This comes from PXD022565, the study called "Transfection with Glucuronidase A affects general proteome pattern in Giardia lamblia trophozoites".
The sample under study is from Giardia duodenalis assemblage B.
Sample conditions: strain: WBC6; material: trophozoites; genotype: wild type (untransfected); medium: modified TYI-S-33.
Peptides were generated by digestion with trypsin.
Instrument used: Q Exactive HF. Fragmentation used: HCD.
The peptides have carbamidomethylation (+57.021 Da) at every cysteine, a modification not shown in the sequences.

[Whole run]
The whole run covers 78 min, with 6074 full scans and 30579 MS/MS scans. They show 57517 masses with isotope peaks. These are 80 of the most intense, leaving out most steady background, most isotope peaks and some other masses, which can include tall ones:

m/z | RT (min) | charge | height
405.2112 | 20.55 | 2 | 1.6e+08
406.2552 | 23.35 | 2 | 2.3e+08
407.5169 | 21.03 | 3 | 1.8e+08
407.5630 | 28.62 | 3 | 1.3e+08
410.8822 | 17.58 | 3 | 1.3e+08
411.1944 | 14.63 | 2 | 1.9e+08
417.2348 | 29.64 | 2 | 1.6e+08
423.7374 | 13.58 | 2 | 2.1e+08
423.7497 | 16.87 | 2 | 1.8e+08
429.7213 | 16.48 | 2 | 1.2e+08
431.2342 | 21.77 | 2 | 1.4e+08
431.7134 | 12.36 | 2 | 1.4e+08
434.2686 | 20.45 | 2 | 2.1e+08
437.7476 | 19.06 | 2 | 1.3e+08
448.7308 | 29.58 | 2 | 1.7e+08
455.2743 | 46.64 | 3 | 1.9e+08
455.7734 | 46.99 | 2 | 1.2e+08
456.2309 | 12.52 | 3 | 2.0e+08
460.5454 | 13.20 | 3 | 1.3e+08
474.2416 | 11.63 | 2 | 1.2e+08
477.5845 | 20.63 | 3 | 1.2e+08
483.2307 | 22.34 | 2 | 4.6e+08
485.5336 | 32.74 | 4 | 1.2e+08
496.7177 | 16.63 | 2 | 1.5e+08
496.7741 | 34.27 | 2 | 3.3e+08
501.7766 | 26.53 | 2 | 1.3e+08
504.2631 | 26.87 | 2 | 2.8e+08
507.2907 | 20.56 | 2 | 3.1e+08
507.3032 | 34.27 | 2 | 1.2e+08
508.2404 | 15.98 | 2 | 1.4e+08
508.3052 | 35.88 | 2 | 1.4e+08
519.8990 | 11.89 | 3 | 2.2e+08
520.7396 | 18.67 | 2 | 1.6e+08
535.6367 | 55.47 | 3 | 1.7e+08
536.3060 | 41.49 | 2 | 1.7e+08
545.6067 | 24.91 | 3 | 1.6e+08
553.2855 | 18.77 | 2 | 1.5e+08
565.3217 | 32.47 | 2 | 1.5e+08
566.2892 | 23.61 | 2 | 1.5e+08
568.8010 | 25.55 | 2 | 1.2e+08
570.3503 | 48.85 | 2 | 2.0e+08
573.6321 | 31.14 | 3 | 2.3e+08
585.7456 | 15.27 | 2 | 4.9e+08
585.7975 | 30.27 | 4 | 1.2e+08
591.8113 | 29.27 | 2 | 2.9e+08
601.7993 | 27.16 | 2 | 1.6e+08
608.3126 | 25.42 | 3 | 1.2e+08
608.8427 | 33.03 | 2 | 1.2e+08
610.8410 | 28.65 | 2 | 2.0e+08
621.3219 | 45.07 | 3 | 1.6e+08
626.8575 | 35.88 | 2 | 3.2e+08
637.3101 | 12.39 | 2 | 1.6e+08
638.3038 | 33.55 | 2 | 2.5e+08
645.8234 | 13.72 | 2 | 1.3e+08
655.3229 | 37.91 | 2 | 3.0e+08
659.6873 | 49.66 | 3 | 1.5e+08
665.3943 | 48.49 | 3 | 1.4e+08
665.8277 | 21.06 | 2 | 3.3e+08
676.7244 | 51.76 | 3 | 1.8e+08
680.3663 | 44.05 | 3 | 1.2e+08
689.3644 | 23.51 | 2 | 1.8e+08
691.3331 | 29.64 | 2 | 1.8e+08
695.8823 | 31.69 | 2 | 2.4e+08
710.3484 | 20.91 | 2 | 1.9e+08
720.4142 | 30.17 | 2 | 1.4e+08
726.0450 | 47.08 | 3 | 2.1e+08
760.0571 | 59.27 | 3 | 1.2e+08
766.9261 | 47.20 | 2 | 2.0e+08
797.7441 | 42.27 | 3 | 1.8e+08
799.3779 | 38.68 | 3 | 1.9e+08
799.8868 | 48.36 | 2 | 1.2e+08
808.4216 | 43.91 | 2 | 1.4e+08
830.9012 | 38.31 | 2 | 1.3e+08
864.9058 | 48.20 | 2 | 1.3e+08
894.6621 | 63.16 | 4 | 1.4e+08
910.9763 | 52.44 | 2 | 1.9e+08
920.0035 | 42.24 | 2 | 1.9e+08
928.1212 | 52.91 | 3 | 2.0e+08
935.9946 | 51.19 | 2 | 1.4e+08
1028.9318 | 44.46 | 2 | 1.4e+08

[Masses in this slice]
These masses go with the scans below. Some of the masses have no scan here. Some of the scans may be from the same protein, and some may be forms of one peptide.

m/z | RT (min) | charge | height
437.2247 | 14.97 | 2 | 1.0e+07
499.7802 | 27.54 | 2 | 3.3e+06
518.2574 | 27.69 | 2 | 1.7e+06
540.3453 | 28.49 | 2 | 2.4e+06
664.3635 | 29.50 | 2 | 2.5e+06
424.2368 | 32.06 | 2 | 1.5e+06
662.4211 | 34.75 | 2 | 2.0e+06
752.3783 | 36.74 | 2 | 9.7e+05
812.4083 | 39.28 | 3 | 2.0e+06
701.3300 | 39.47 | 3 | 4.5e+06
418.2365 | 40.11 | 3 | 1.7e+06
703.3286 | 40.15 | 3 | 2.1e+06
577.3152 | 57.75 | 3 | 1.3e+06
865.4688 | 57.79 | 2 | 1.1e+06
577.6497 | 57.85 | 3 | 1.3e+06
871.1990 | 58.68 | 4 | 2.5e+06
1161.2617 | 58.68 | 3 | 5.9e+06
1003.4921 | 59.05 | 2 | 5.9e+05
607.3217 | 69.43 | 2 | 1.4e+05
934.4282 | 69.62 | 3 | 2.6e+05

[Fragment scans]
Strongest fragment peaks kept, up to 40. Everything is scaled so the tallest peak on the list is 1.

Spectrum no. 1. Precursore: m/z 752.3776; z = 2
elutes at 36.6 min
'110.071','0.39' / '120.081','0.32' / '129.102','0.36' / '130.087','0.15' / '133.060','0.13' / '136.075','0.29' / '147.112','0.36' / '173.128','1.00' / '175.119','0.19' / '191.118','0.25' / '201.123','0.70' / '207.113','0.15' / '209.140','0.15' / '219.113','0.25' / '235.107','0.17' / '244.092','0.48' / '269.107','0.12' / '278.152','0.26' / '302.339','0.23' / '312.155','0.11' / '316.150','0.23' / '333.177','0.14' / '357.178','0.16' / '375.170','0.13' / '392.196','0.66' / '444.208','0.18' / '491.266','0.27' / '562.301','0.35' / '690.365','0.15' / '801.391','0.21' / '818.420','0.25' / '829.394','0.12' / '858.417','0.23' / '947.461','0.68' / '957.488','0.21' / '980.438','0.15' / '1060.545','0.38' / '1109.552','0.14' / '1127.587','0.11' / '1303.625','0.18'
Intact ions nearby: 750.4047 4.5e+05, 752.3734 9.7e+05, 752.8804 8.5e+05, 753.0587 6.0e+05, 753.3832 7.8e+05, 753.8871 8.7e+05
Sequences that fit:
- SLDQLEQQAVNMK - secure
Assigned peaks: 129.102 (y1-H2O) | 130.087 (y1-NH3) | 147.112 (y1) | 173.128 (a2) | 201.123 (b2) | 244.092 (int(DQ)) | 278.152 (y2) | 316.150 (b3) | 357.178 (int(LDQ)) | 375.170 (y3-NH3) | 392.196 (y3) | 444.208 (b4) | 491.266 (y4) | 562.301 (y5) | 690.365 (y6) | 801.391 (y7-NH3) | 818.420 (y7) | 947.461 (y8) | 1060.545 (y9) | 1303.625 (y11)

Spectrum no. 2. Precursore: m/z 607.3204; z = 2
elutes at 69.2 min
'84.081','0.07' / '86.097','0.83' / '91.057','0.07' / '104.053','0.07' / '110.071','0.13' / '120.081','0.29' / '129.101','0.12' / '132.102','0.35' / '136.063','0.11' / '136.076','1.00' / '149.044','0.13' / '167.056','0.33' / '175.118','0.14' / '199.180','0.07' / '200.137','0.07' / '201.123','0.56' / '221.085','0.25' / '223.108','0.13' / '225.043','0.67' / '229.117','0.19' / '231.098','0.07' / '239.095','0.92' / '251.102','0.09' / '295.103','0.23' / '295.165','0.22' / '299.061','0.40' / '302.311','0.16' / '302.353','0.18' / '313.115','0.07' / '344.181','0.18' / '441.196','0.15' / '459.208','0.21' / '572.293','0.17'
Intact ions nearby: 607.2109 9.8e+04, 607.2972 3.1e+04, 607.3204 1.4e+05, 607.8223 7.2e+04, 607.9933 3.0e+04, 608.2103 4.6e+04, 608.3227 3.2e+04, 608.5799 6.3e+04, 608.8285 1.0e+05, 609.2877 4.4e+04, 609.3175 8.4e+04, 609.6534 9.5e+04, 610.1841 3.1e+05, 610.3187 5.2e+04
Sequences that fit:
- DITEIIFSYI - secure
Assigned peaks: 86.097 (L/I immonium) | 120.081 (F immonium) | 132.102 (y1) | 136.076 (Y immonium) | 201.123 (a2) | 223.108 (int(SY-CO)) | 229.117 (b2) | 231.098 (int(TE)) | 251.102 (int(SY)) | 295.165 (y2) | 344.181 (int(ITE)) | 441.196 (b4-H2O) | 459.208 (b4) | 572.293 (b5)

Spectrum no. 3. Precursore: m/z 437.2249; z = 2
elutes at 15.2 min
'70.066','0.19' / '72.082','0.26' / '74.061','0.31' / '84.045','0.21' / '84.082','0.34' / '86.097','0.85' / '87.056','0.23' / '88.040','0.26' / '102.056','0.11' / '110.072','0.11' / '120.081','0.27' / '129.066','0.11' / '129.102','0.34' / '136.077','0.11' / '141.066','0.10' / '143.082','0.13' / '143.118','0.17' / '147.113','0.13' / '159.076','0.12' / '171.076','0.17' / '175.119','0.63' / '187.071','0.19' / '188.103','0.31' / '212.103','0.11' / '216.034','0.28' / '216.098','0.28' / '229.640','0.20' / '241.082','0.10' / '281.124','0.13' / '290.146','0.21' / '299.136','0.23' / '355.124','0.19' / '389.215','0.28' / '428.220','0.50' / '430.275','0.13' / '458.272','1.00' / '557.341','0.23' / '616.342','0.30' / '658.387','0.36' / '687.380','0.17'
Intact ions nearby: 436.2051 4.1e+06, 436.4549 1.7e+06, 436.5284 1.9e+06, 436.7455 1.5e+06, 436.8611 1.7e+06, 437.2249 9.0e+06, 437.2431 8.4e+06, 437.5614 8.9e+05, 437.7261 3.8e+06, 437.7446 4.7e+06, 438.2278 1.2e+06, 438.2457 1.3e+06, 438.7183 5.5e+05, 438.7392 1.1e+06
Sequences that fit:
- ADAGEAALR - probable
- QENLVDR - outside chance
Assigned peaks (first sequence): 84.045 (E-H2O immonium) | 86.097 (L/I immonium) | 88.040 (D immonium) | 102.056 (E immonium) | 159.076 (a2) | 175.119 (y1) | 187.071 (b2) | 428.220 (precursor-H2O++) | 430.275 (y4) | 616.342 (y6) | 687.380 (y7)

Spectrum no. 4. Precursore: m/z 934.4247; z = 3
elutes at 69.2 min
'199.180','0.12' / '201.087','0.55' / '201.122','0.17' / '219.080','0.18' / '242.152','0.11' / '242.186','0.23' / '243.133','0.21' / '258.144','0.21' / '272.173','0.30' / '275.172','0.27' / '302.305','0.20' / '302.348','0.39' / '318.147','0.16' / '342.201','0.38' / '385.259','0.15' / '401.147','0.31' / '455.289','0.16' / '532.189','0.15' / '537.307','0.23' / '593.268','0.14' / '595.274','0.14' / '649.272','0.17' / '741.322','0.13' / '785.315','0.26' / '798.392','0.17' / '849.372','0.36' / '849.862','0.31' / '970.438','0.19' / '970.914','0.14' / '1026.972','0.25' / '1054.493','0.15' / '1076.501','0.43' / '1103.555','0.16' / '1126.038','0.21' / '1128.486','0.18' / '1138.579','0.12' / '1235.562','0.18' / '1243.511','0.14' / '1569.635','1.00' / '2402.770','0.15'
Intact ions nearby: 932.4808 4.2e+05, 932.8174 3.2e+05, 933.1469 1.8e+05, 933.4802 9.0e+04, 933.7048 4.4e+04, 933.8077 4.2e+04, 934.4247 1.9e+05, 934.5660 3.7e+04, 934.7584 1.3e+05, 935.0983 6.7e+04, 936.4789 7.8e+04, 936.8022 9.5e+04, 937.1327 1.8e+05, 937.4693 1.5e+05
Sequences that fit: not identified
Some peaks fit a peptide that may have been co-isolated: AEMSMVVLEIKPNDDESDMEYVQK (3+, m/z 934.10): 201.087 (b2) | 275.172 (y2) | 537.307 (y4) | 649.272 (b6) | 1103.555 (b10) | 1128.486 (y9) | 1243.511 (y10) | 1569.635 (y13)

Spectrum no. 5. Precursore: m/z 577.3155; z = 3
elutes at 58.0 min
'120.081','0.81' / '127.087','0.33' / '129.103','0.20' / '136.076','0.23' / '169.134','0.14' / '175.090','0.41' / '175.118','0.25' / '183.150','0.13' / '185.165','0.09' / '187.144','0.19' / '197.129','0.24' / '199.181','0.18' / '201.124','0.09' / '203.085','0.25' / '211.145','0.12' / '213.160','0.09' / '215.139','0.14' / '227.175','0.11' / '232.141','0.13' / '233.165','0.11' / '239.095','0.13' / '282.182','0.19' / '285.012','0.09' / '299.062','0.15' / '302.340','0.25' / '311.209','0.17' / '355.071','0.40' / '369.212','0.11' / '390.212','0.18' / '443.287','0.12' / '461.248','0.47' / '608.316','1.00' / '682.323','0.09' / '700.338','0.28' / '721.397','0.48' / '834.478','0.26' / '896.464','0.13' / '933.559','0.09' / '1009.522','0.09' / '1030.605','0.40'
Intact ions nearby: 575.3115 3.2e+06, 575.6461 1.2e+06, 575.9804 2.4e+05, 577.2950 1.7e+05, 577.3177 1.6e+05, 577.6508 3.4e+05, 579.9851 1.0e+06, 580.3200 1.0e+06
Sequences that fit:
- AMESPLAPVIIFATNR - secure
Assigned peaks: 120.081 (F immonium) | 169.134 (int(PV-CO)) | 175.090 (a2) | 175.118 (y1) | 183.150 (int(PL-CO)) | 185.165 (int(VI-CO)) | 197.129 (int(PV)) | 199.181 (int(II-CO)) | 203.085 (b2) | 211.145 (int(PL)) | 213.160 (int(VI)) | 227.175 (int(II)) | 282.182 (int(PLA)) | 369.212 (int(SPLA)) | 390.212 (y3) | 461.248 (y4) | 608.316 (y5) | 682.323 (b7-H2O) | 700.338 (b7) | 721.397 (y6) | 834.478 (y7) | 896.464 (b9) | 933.559 (y8) | 1009.522 (b10) | 1030.605 (y9)

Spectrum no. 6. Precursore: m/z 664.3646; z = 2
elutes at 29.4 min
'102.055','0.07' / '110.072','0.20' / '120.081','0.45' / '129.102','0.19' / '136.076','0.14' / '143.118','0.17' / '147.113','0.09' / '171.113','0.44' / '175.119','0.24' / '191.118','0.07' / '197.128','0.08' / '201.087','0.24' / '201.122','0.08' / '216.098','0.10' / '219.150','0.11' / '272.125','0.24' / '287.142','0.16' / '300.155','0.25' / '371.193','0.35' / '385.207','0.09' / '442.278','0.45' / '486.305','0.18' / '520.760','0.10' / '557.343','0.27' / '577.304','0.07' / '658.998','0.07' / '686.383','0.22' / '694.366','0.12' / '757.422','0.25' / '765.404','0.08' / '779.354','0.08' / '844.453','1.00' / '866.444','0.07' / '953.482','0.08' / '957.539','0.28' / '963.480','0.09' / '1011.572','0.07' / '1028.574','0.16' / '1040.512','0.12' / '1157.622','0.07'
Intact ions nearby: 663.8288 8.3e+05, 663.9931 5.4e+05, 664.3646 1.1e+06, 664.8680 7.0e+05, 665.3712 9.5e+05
Sequences that fit:
- VAEAISAEAPTIR - secure
Assigned peaks: 102.055 (E immonium) | 143.118 (a2) | 171.113 (b2) | 175.119 (y1) | 201.087 (int(AE)) | 201.122 (int(IS)) | 272.125 (int(AEA)) | 300.155 (b3) | 371.193 (b4) | 385.207 (int(AEAI)) | 486.305 (y4) | 557.343 (y5) | 686.383 (y6) | 757.422 (y7) | 844.453 (y8) | 957.539 (y9) | 1028.574 (y10) | 1157.622 (y11)

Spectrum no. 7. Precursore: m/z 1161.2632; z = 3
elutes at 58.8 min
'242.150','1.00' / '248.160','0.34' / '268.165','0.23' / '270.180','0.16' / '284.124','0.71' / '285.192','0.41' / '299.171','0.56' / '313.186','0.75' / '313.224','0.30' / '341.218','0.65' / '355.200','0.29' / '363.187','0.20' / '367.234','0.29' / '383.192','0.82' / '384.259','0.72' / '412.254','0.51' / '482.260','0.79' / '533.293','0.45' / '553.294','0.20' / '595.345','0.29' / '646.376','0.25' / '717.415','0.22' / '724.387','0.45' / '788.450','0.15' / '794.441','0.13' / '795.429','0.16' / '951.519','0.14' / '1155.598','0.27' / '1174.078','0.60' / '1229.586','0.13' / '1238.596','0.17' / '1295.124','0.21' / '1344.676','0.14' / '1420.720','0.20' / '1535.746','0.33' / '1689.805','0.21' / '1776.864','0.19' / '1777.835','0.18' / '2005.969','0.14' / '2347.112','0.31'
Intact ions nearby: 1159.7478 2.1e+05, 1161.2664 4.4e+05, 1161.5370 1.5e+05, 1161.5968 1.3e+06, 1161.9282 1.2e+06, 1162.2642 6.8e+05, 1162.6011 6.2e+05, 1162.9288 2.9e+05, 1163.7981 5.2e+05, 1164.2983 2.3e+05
Sequences that fit:
- AGIVAPADVVIEPMLTQSGPDQHGFYAALGIDTK - secure
Assigned peaks: 242.150 (b3) | 248.160 (y2) | 268.165 (int(VAP)) | 270.180 (int(GIV)) | 284.124 (int(PAD)) | 313.186 (int(AALG)) | 313.224 (a4) | 341.218 (b4) | 363.187 (y3) | 383.192 (int(PADV)) | 384.259 (a5) | 412.254 (b5) | 482.260 (int(PADVV)) | 533.293 (y5) | 595.345 (int(PADVVI)) | 646.376 (y6) | 717.415 (y7) | 788.450 (y8) | 794.441 (b9) | 951.519 (y9) | 1155.598 (y11) | 1174.078 (y22++) | 1229.586 (y23-H2O++) | 1238.596 (y23++) | 1295.124 (y24++) | 1344.676 (y25++) | 1420.720 (y13) | 1535.746 (y14) | 1689.805 (y16) | 1776.864 (y17) | 2005.969 (y19) | 2347.112 (y22)

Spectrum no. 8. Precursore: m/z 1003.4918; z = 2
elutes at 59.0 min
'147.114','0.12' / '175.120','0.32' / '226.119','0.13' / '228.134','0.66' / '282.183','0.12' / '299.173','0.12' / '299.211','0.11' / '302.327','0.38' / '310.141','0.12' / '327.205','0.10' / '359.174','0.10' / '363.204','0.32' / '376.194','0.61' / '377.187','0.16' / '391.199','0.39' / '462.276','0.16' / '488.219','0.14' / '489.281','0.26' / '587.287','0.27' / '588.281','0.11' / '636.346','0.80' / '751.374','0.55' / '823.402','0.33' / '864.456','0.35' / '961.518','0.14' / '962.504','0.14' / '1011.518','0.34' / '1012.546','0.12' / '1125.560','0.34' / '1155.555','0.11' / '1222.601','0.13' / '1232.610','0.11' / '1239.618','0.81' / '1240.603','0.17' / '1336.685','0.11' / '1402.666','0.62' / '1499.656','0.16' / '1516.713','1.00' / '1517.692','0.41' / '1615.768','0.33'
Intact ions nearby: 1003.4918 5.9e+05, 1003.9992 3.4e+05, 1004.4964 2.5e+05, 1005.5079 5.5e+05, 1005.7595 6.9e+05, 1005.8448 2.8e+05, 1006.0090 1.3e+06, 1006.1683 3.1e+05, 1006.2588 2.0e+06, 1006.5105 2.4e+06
Sequences that fit:
- GGLYVNYNNFIDFISNR - secure
Assigned peaks: 175.120 (y1) | 228.134 (b3) | 359.174 (y3-NH3) | 363.204 (a4) | 376.194 (y3) | 391.199 (b4) | 489.281 (y4) | 587.287 (b6-NH3) | 636.346 (y5) | 751.374 (y6) | 864.456 (y7) | 1011.518 (y8) | 1125.560 (y9) | 1222.601 (y10-NH3) | 1239.618 (y10) | 1402.666 (y11) | 1516.713 (y12) | 1517.692 (b13) | 1615.768 (y13)

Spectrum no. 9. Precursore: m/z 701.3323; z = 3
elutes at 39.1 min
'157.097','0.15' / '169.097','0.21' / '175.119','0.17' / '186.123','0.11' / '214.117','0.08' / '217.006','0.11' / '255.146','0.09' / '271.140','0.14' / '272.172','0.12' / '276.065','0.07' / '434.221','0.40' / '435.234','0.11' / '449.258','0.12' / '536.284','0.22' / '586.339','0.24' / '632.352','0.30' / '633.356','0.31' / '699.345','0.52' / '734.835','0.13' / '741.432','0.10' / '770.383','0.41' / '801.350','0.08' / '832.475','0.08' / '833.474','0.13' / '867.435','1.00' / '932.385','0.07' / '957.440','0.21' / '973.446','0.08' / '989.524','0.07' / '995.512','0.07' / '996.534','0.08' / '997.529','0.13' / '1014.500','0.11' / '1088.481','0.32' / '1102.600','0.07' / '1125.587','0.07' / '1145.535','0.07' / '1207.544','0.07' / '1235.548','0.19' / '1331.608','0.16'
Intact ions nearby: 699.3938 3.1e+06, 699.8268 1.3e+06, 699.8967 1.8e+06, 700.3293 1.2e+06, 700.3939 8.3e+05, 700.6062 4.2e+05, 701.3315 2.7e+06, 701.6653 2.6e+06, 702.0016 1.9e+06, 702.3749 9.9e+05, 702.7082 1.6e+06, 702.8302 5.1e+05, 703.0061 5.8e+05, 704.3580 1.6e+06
Sequences that fit:
- GVNVYTHGEMFPAYTYPR - secure
Assigned peaks: 157.097 (b2) | 169.097 (int(PA)) | 175.119 (y1) | 186.123 (int(VN-CO)) | 214.117 (int(VN)) | 255.146 (y2-NH3) | 271.140 (b3) | 272.172 (y2) | 434.221 (y7++) | 435.234 (y3) | 536.284 (y4) | 699.345 (y5) | 734.835 (y12++) | 770.383 (y6) | 867.435 (y7) | 957.440 (b9) | 973.446 (y16++) | 1014.500 (y8) | 1088.481 (b10) | 1145.535 (y9) | 1235.548 (b11) | 1331.608 (y11)

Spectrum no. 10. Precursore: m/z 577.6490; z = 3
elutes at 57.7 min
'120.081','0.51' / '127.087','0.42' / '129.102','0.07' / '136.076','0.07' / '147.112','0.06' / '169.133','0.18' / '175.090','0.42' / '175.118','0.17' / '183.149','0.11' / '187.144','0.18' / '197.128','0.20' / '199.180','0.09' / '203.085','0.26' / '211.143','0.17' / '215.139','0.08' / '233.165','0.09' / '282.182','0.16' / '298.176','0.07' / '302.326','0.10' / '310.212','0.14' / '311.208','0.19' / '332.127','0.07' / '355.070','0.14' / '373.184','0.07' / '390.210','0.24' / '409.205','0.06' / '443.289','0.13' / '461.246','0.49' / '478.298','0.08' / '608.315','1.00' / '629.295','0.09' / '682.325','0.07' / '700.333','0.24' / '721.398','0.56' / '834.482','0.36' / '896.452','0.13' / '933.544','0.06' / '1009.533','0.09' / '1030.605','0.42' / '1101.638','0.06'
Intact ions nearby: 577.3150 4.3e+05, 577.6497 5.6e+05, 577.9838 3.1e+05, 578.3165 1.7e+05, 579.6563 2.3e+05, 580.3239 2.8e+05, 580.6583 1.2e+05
Sequences that fit:
- AMESPLAPVIIFATNR with an M+1 precursor - secure
Assigned peaks: 120.081 (F immonium) | 169.133 (int(PV-CO)) | 175.090 (a2) | 175.118 (y1) | 183.149 (int(PL-CO)) | 197.128 (int(PV)) | 203.085 (b2) | 211.143 (int(PL)) | 282.182 (int(PLA)) | 298.176 (int(SPL)) | 310.212 (int(PVI)) | 332.127 (b3) | 373.184 (y3-NH3) | 390.210 (y3) | 461.246 (y4) | 478.298 (int(PLAPV)) | 608.315 (y5) | 629.295 (b6) | 682.325 (b7-H2O) | 700.333 (b7) | 721.398 (y6) | 834.482 (y7) | 896.452 (b9) | 933.544 (y8) | 1009.533 (b10) | 1030.605 (y9) | 1101.638 (y10)

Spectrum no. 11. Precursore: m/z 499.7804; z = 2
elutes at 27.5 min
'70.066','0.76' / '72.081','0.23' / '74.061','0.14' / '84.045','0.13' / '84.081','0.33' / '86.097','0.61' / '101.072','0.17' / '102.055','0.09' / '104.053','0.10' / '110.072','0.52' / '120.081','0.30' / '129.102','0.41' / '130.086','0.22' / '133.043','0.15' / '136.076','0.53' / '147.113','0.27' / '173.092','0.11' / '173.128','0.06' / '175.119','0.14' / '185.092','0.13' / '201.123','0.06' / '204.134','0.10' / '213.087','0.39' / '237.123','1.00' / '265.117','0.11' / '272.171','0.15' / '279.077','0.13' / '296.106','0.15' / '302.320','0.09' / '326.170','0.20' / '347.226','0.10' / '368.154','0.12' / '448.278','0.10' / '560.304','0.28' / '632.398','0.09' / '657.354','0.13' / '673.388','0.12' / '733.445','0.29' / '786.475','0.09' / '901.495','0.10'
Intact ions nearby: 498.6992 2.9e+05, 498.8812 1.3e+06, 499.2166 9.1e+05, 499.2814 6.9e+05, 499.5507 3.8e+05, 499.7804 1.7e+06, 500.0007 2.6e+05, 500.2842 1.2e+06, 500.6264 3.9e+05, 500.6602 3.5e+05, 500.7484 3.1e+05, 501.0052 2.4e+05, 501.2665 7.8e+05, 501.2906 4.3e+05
Sequences that fit:
- PDLLGVQEK - secure
Assigned peaks: 70.066 (P immonium) | 72.081 (V immonium) | 84.045 (E-H2O immonium) | 84.081 (K-NH3 immonium) | 86.097 (L/I immonium) | 101.072 (Q immonium) | 102.055 (E immonium) | 129.102 (y1-H2O) | 130.086 (y1-NH3) | 147.113 (y1) | 185.092 (a2) | 213.087 (b2) | 326.170 (b3) | 560.304 (y5) | 673.388 (y6) | 786.475 (y7) | 901.495 (y8)

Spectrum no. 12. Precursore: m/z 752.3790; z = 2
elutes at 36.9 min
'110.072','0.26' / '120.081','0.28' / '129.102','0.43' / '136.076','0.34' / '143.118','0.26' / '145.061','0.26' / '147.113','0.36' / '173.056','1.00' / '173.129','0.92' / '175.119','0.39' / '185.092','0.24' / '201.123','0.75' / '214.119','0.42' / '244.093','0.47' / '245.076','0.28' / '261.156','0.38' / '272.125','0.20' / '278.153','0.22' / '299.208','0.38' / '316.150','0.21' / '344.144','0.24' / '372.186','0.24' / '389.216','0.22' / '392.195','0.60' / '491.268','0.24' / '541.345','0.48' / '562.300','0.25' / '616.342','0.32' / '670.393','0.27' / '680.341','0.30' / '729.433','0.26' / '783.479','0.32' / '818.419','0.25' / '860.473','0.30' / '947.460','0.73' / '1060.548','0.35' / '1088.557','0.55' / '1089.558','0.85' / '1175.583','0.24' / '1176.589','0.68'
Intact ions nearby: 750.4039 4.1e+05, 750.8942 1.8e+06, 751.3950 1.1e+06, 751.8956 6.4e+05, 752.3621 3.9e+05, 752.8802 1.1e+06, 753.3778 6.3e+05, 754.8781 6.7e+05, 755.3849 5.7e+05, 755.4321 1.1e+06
Same precursor as scan 1 and at about the same time. The peaks in common include scan 1's y1, y2, y3, y4, y5, y7, y8 and y9.
Sequences that fit:
- SLDQLEQQAVNMK - secure
Assigned peaks: 129.102 (y1-H2O) | 147.113 (y1) | 173.129 (a2) | 201.123 (b2) | 278.153 (y2) | 316.150 (b3) | 392.195 (y3) | 491.268 (y4) | 562.300 (y5) | 818.419 (y7) | 947.460 (y8) | 1060.548 (y9)

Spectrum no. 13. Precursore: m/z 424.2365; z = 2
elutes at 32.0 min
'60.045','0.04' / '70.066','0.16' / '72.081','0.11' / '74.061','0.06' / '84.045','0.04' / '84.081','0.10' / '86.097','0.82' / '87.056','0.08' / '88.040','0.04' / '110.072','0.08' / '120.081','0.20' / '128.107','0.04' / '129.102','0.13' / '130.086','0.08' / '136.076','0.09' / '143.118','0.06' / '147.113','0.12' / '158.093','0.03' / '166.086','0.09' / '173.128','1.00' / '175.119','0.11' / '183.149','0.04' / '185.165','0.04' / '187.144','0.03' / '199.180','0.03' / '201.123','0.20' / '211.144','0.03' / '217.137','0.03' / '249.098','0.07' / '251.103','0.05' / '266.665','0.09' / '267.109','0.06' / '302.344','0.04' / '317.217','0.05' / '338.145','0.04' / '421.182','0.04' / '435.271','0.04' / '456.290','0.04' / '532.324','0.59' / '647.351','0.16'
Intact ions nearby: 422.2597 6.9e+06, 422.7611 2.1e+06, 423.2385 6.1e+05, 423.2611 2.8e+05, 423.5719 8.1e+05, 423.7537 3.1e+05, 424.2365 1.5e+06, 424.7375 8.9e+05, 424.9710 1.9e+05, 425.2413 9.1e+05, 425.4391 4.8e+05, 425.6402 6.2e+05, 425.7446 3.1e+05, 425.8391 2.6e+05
Sequences that fit:
- SIDPIFR - secure
From: Dynein-like protein/ thioredoxin family (QR46_3697, A0A132NQM3)
Assigned peaks: 60.045 (a1) | 70.066 (P immonium) | 86.097 (L/I immonium) | 88.040 (D immonium) | 120.081 (F immonium) | 158.093 (y1-NH3) | 173.128 (a2) | 175.119 (y1) | 183.149 (int(PI-CO)) | 201.123 (b2) | 211.144 (int(PI)) | 266.665 (y4++) | 435.271 (y3) | 532.324 (y4) | 647.351 (y5)

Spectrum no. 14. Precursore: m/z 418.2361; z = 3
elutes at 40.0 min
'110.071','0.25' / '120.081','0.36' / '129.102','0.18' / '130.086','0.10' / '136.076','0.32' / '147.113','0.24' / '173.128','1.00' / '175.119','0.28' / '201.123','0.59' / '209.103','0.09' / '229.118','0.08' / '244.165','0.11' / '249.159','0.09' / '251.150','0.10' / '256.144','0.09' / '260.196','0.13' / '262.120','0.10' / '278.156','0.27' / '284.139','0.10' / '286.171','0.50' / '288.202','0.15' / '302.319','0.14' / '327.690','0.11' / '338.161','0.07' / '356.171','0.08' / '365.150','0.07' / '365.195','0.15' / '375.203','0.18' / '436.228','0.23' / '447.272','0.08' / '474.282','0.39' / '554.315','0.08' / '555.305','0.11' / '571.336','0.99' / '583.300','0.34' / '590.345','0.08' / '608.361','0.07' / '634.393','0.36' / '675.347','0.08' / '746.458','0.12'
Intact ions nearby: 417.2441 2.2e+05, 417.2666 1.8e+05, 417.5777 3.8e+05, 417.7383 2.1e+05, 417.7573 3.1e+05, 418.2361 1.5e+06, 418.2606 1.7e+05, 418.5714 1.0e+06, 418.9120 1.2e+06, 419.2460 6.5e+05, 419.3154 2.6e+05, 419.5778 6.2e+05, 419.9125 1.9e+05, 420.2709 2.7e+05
Sequences that fit:
- VQHAFVPWLR - secure
From: Dynein-like protein/ thioredoxin family (QR46_3697, A0A132NQM3)
Assigned peaks: 110.071 (H immonium) | 120.081 (F immonium) | 175.119 (y1) | 209.103 (int(HA)) | 256.144 (int(PW-CO)) | 284.139 (int(PW)) | 286.171 (y4++) | 288.202 (y2) | 356.171 (int(HAF)) | 365.195 (b3) | 436.228 (b4) | 474.282 (y3) | 554.315 (y4-NH3) | 555.305 (a5) | 571.336 (y4) | 583.300 (b5)

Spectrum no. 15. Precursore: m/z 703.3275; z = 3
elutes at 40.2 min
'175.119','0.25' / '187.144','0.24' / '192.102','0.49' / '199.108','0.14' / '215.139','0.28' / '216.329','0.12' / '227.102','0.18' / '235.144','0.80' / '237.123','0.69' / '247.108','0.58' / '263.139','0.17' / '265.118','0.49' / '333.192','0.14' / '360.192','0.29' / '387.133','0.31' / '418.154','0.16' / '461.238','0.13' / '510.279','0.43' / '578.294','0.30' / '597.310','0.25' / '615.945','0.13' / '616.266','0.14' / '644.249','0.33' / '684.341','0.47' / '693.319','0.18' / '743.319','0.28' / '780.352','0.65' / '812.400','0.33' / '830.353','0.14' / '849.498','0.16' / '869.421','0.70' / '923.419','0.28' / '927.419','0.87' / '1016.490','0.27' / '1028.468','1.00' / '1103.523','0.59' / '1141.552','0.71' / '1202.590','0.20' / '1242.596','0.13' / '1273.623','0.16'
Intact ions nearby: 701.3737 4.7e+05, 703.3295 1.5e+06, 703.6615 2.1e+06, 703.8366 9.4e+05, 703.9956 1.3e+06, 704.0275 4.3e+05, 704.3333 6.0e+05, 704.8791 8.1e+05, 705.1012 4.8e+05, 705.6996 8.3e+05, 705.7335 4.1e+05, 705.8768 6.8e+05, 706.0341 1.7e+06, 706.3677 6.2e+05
Sequences that fit:
- VYPECWAVSFGGASSPTHR - secure
Assigned peaks: 175.119 (y1) | 235.144 (a2) | 263.139 (b2) | 360.192 (b3) | 387.133 (int(PEC)) | 418.154 (int(CWA)) | 510.279 (y4) | 597.310 (y5) | 615.945 (y17+++) | 644.249 (int(PECWA)) | 684.341 (y6) | 743.319 (int(PECWAV)) | 812.400 (y8) | 869.421 (y9) | 923.419 (y17++) | 1016.490 (y10) | 1103.523 (y11) | 1202.590 (y12) | 1273.623 (y13)
Probably co-isolated: YTLTFSDTGSWK (2+, m/z 703.33): 265.118 (b2) | 333.192 (y2) | 578.294 (y5) | 693.319 (y6) | 780.352 (y7) | 927.419 (y8) | 1028.468 (y9) | 1141.552 (y10) | 1242.596 (y11)

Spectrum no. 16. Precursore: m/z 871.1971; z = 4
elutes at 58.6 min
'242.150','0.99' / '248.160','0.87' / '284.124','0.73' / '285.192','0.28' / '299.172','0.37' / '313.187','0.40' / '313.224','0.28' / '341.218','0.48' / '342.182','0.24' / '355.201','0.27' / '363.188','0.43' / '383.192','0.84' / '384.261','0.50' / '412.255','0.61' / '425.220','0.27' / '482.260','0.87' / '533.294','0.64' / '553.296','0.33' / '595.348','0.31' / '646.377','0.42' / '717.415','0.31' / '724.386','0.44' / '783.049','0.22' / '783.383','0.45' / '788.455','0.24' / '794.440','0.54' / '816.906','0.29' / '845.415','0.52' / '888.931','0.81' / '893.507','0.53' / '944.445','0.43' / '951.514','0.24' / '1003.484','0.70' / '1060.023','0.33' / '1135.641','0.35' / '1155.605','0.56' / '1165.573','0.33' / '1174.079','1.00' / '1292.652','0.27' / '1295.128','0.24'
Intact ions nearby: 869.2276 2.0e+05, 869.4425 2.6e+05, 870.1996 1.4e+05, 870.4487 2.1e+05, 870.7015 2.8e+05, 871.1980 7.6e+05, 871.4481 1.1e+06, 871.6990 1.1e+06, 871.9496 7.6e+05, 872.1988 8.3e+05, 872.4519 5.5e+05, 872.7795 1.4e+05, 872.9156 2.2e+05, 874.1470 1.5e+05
The same neutral mass as scan 7, at another charge and at about the same time. Shared peaks include that scan's y5, y6, y7, y8, y9, y11, y22++ and y24++.
Sequences that fit:
- AGIVAPADVVIEPMLTQSGPDQHGFYAALGIDTK - secure
Assigned peaks: 242.150 (b3) | 248.160 (y2) | 284.124 (int(PAD)) | 313.187 (int(AALG)) | 313.224 (a4) | 341.218 (b4) | 342.182 (int(PML)) | 363.188 (y3) | 383.192 (int(PADV)) | 384.261 (a5) | 412.255 (b5) | 482.260 (int(PADVV)) | 533.294 (y5) | 595.348 (int(PADVVI)) | 646.377 (y6) | 717.415 (y7) | 783.049 (y22+++) | 783.383 (y22+++ isotope) | 788.455 (y8) | 794.440 (b9) | 816.906 (y15++) | 845.415 (y16++) | 888.931 (y17++) | 893.507 (b10) | 944.445 (y18-NH3++) | 951.514 (y9) | 1003.484 (y19++) | 1060.023 (y20++) | 1135.641 (b12) | 1155.605 (y11) | 1174.079 (y22++) | 1292.652 (y12) | 1295.128 (y24++)

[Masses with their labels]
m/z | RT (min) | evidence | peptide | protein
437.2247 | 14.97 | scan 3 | ADAGEAALR | -
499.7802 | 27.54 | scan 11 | PDLLGVQEK | -
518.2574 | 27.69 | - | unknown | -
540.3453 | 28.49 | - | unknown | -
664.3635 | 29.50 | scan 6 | VAEAISAEAPTIR | -
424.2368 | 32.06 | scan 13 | SIDPIFR | Dynein-like protein/ thioredoxin family (A0A132NQM3)
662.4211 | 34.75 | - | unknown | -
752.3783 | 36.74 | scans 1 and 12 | SLDQLEQQAVNMK | -
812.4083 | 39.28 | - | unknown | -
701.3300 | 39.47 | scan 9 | GVNVYTHGEMFPAYTYPR | -
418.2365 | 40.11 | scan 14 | VQHAFVPWLR | Dynein-like protein/ thioredoxin family (A0A132NQM3)
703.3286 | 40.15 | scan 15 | VYPECWAVSFGGASSPTHR | -
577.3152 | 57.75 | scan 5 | AMESPLAPVIIFATNR | -
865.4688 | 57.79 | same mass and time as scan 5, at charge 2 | AMESPLAPVIIFATNR | -
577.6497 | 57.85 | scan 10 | AMESPLAPVIIFATNR with an M+1 precursor | -
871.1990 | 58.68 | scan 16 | AGIVAPADVVIEPMLTQSGPDQHGFYAALGIDTK | -
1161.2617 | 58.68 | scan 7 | AGIVAPADVVIEPMLTQSGPDQHGFYAALGIDTK | -
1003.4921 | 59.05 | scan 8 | GGLYVNYNNFIDFISNR | -
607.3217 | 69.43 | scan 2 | DITEIIFSYI | -
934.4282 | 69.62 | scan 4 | unknown | -

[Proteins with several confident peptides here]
- Scans 13 and 14: 2 peptides of Dynein-like protein/ thioredoxin family (QR46_3697, A0A132NQM3). These scans cover residues 41-47 and 63-72 of its 467 residues.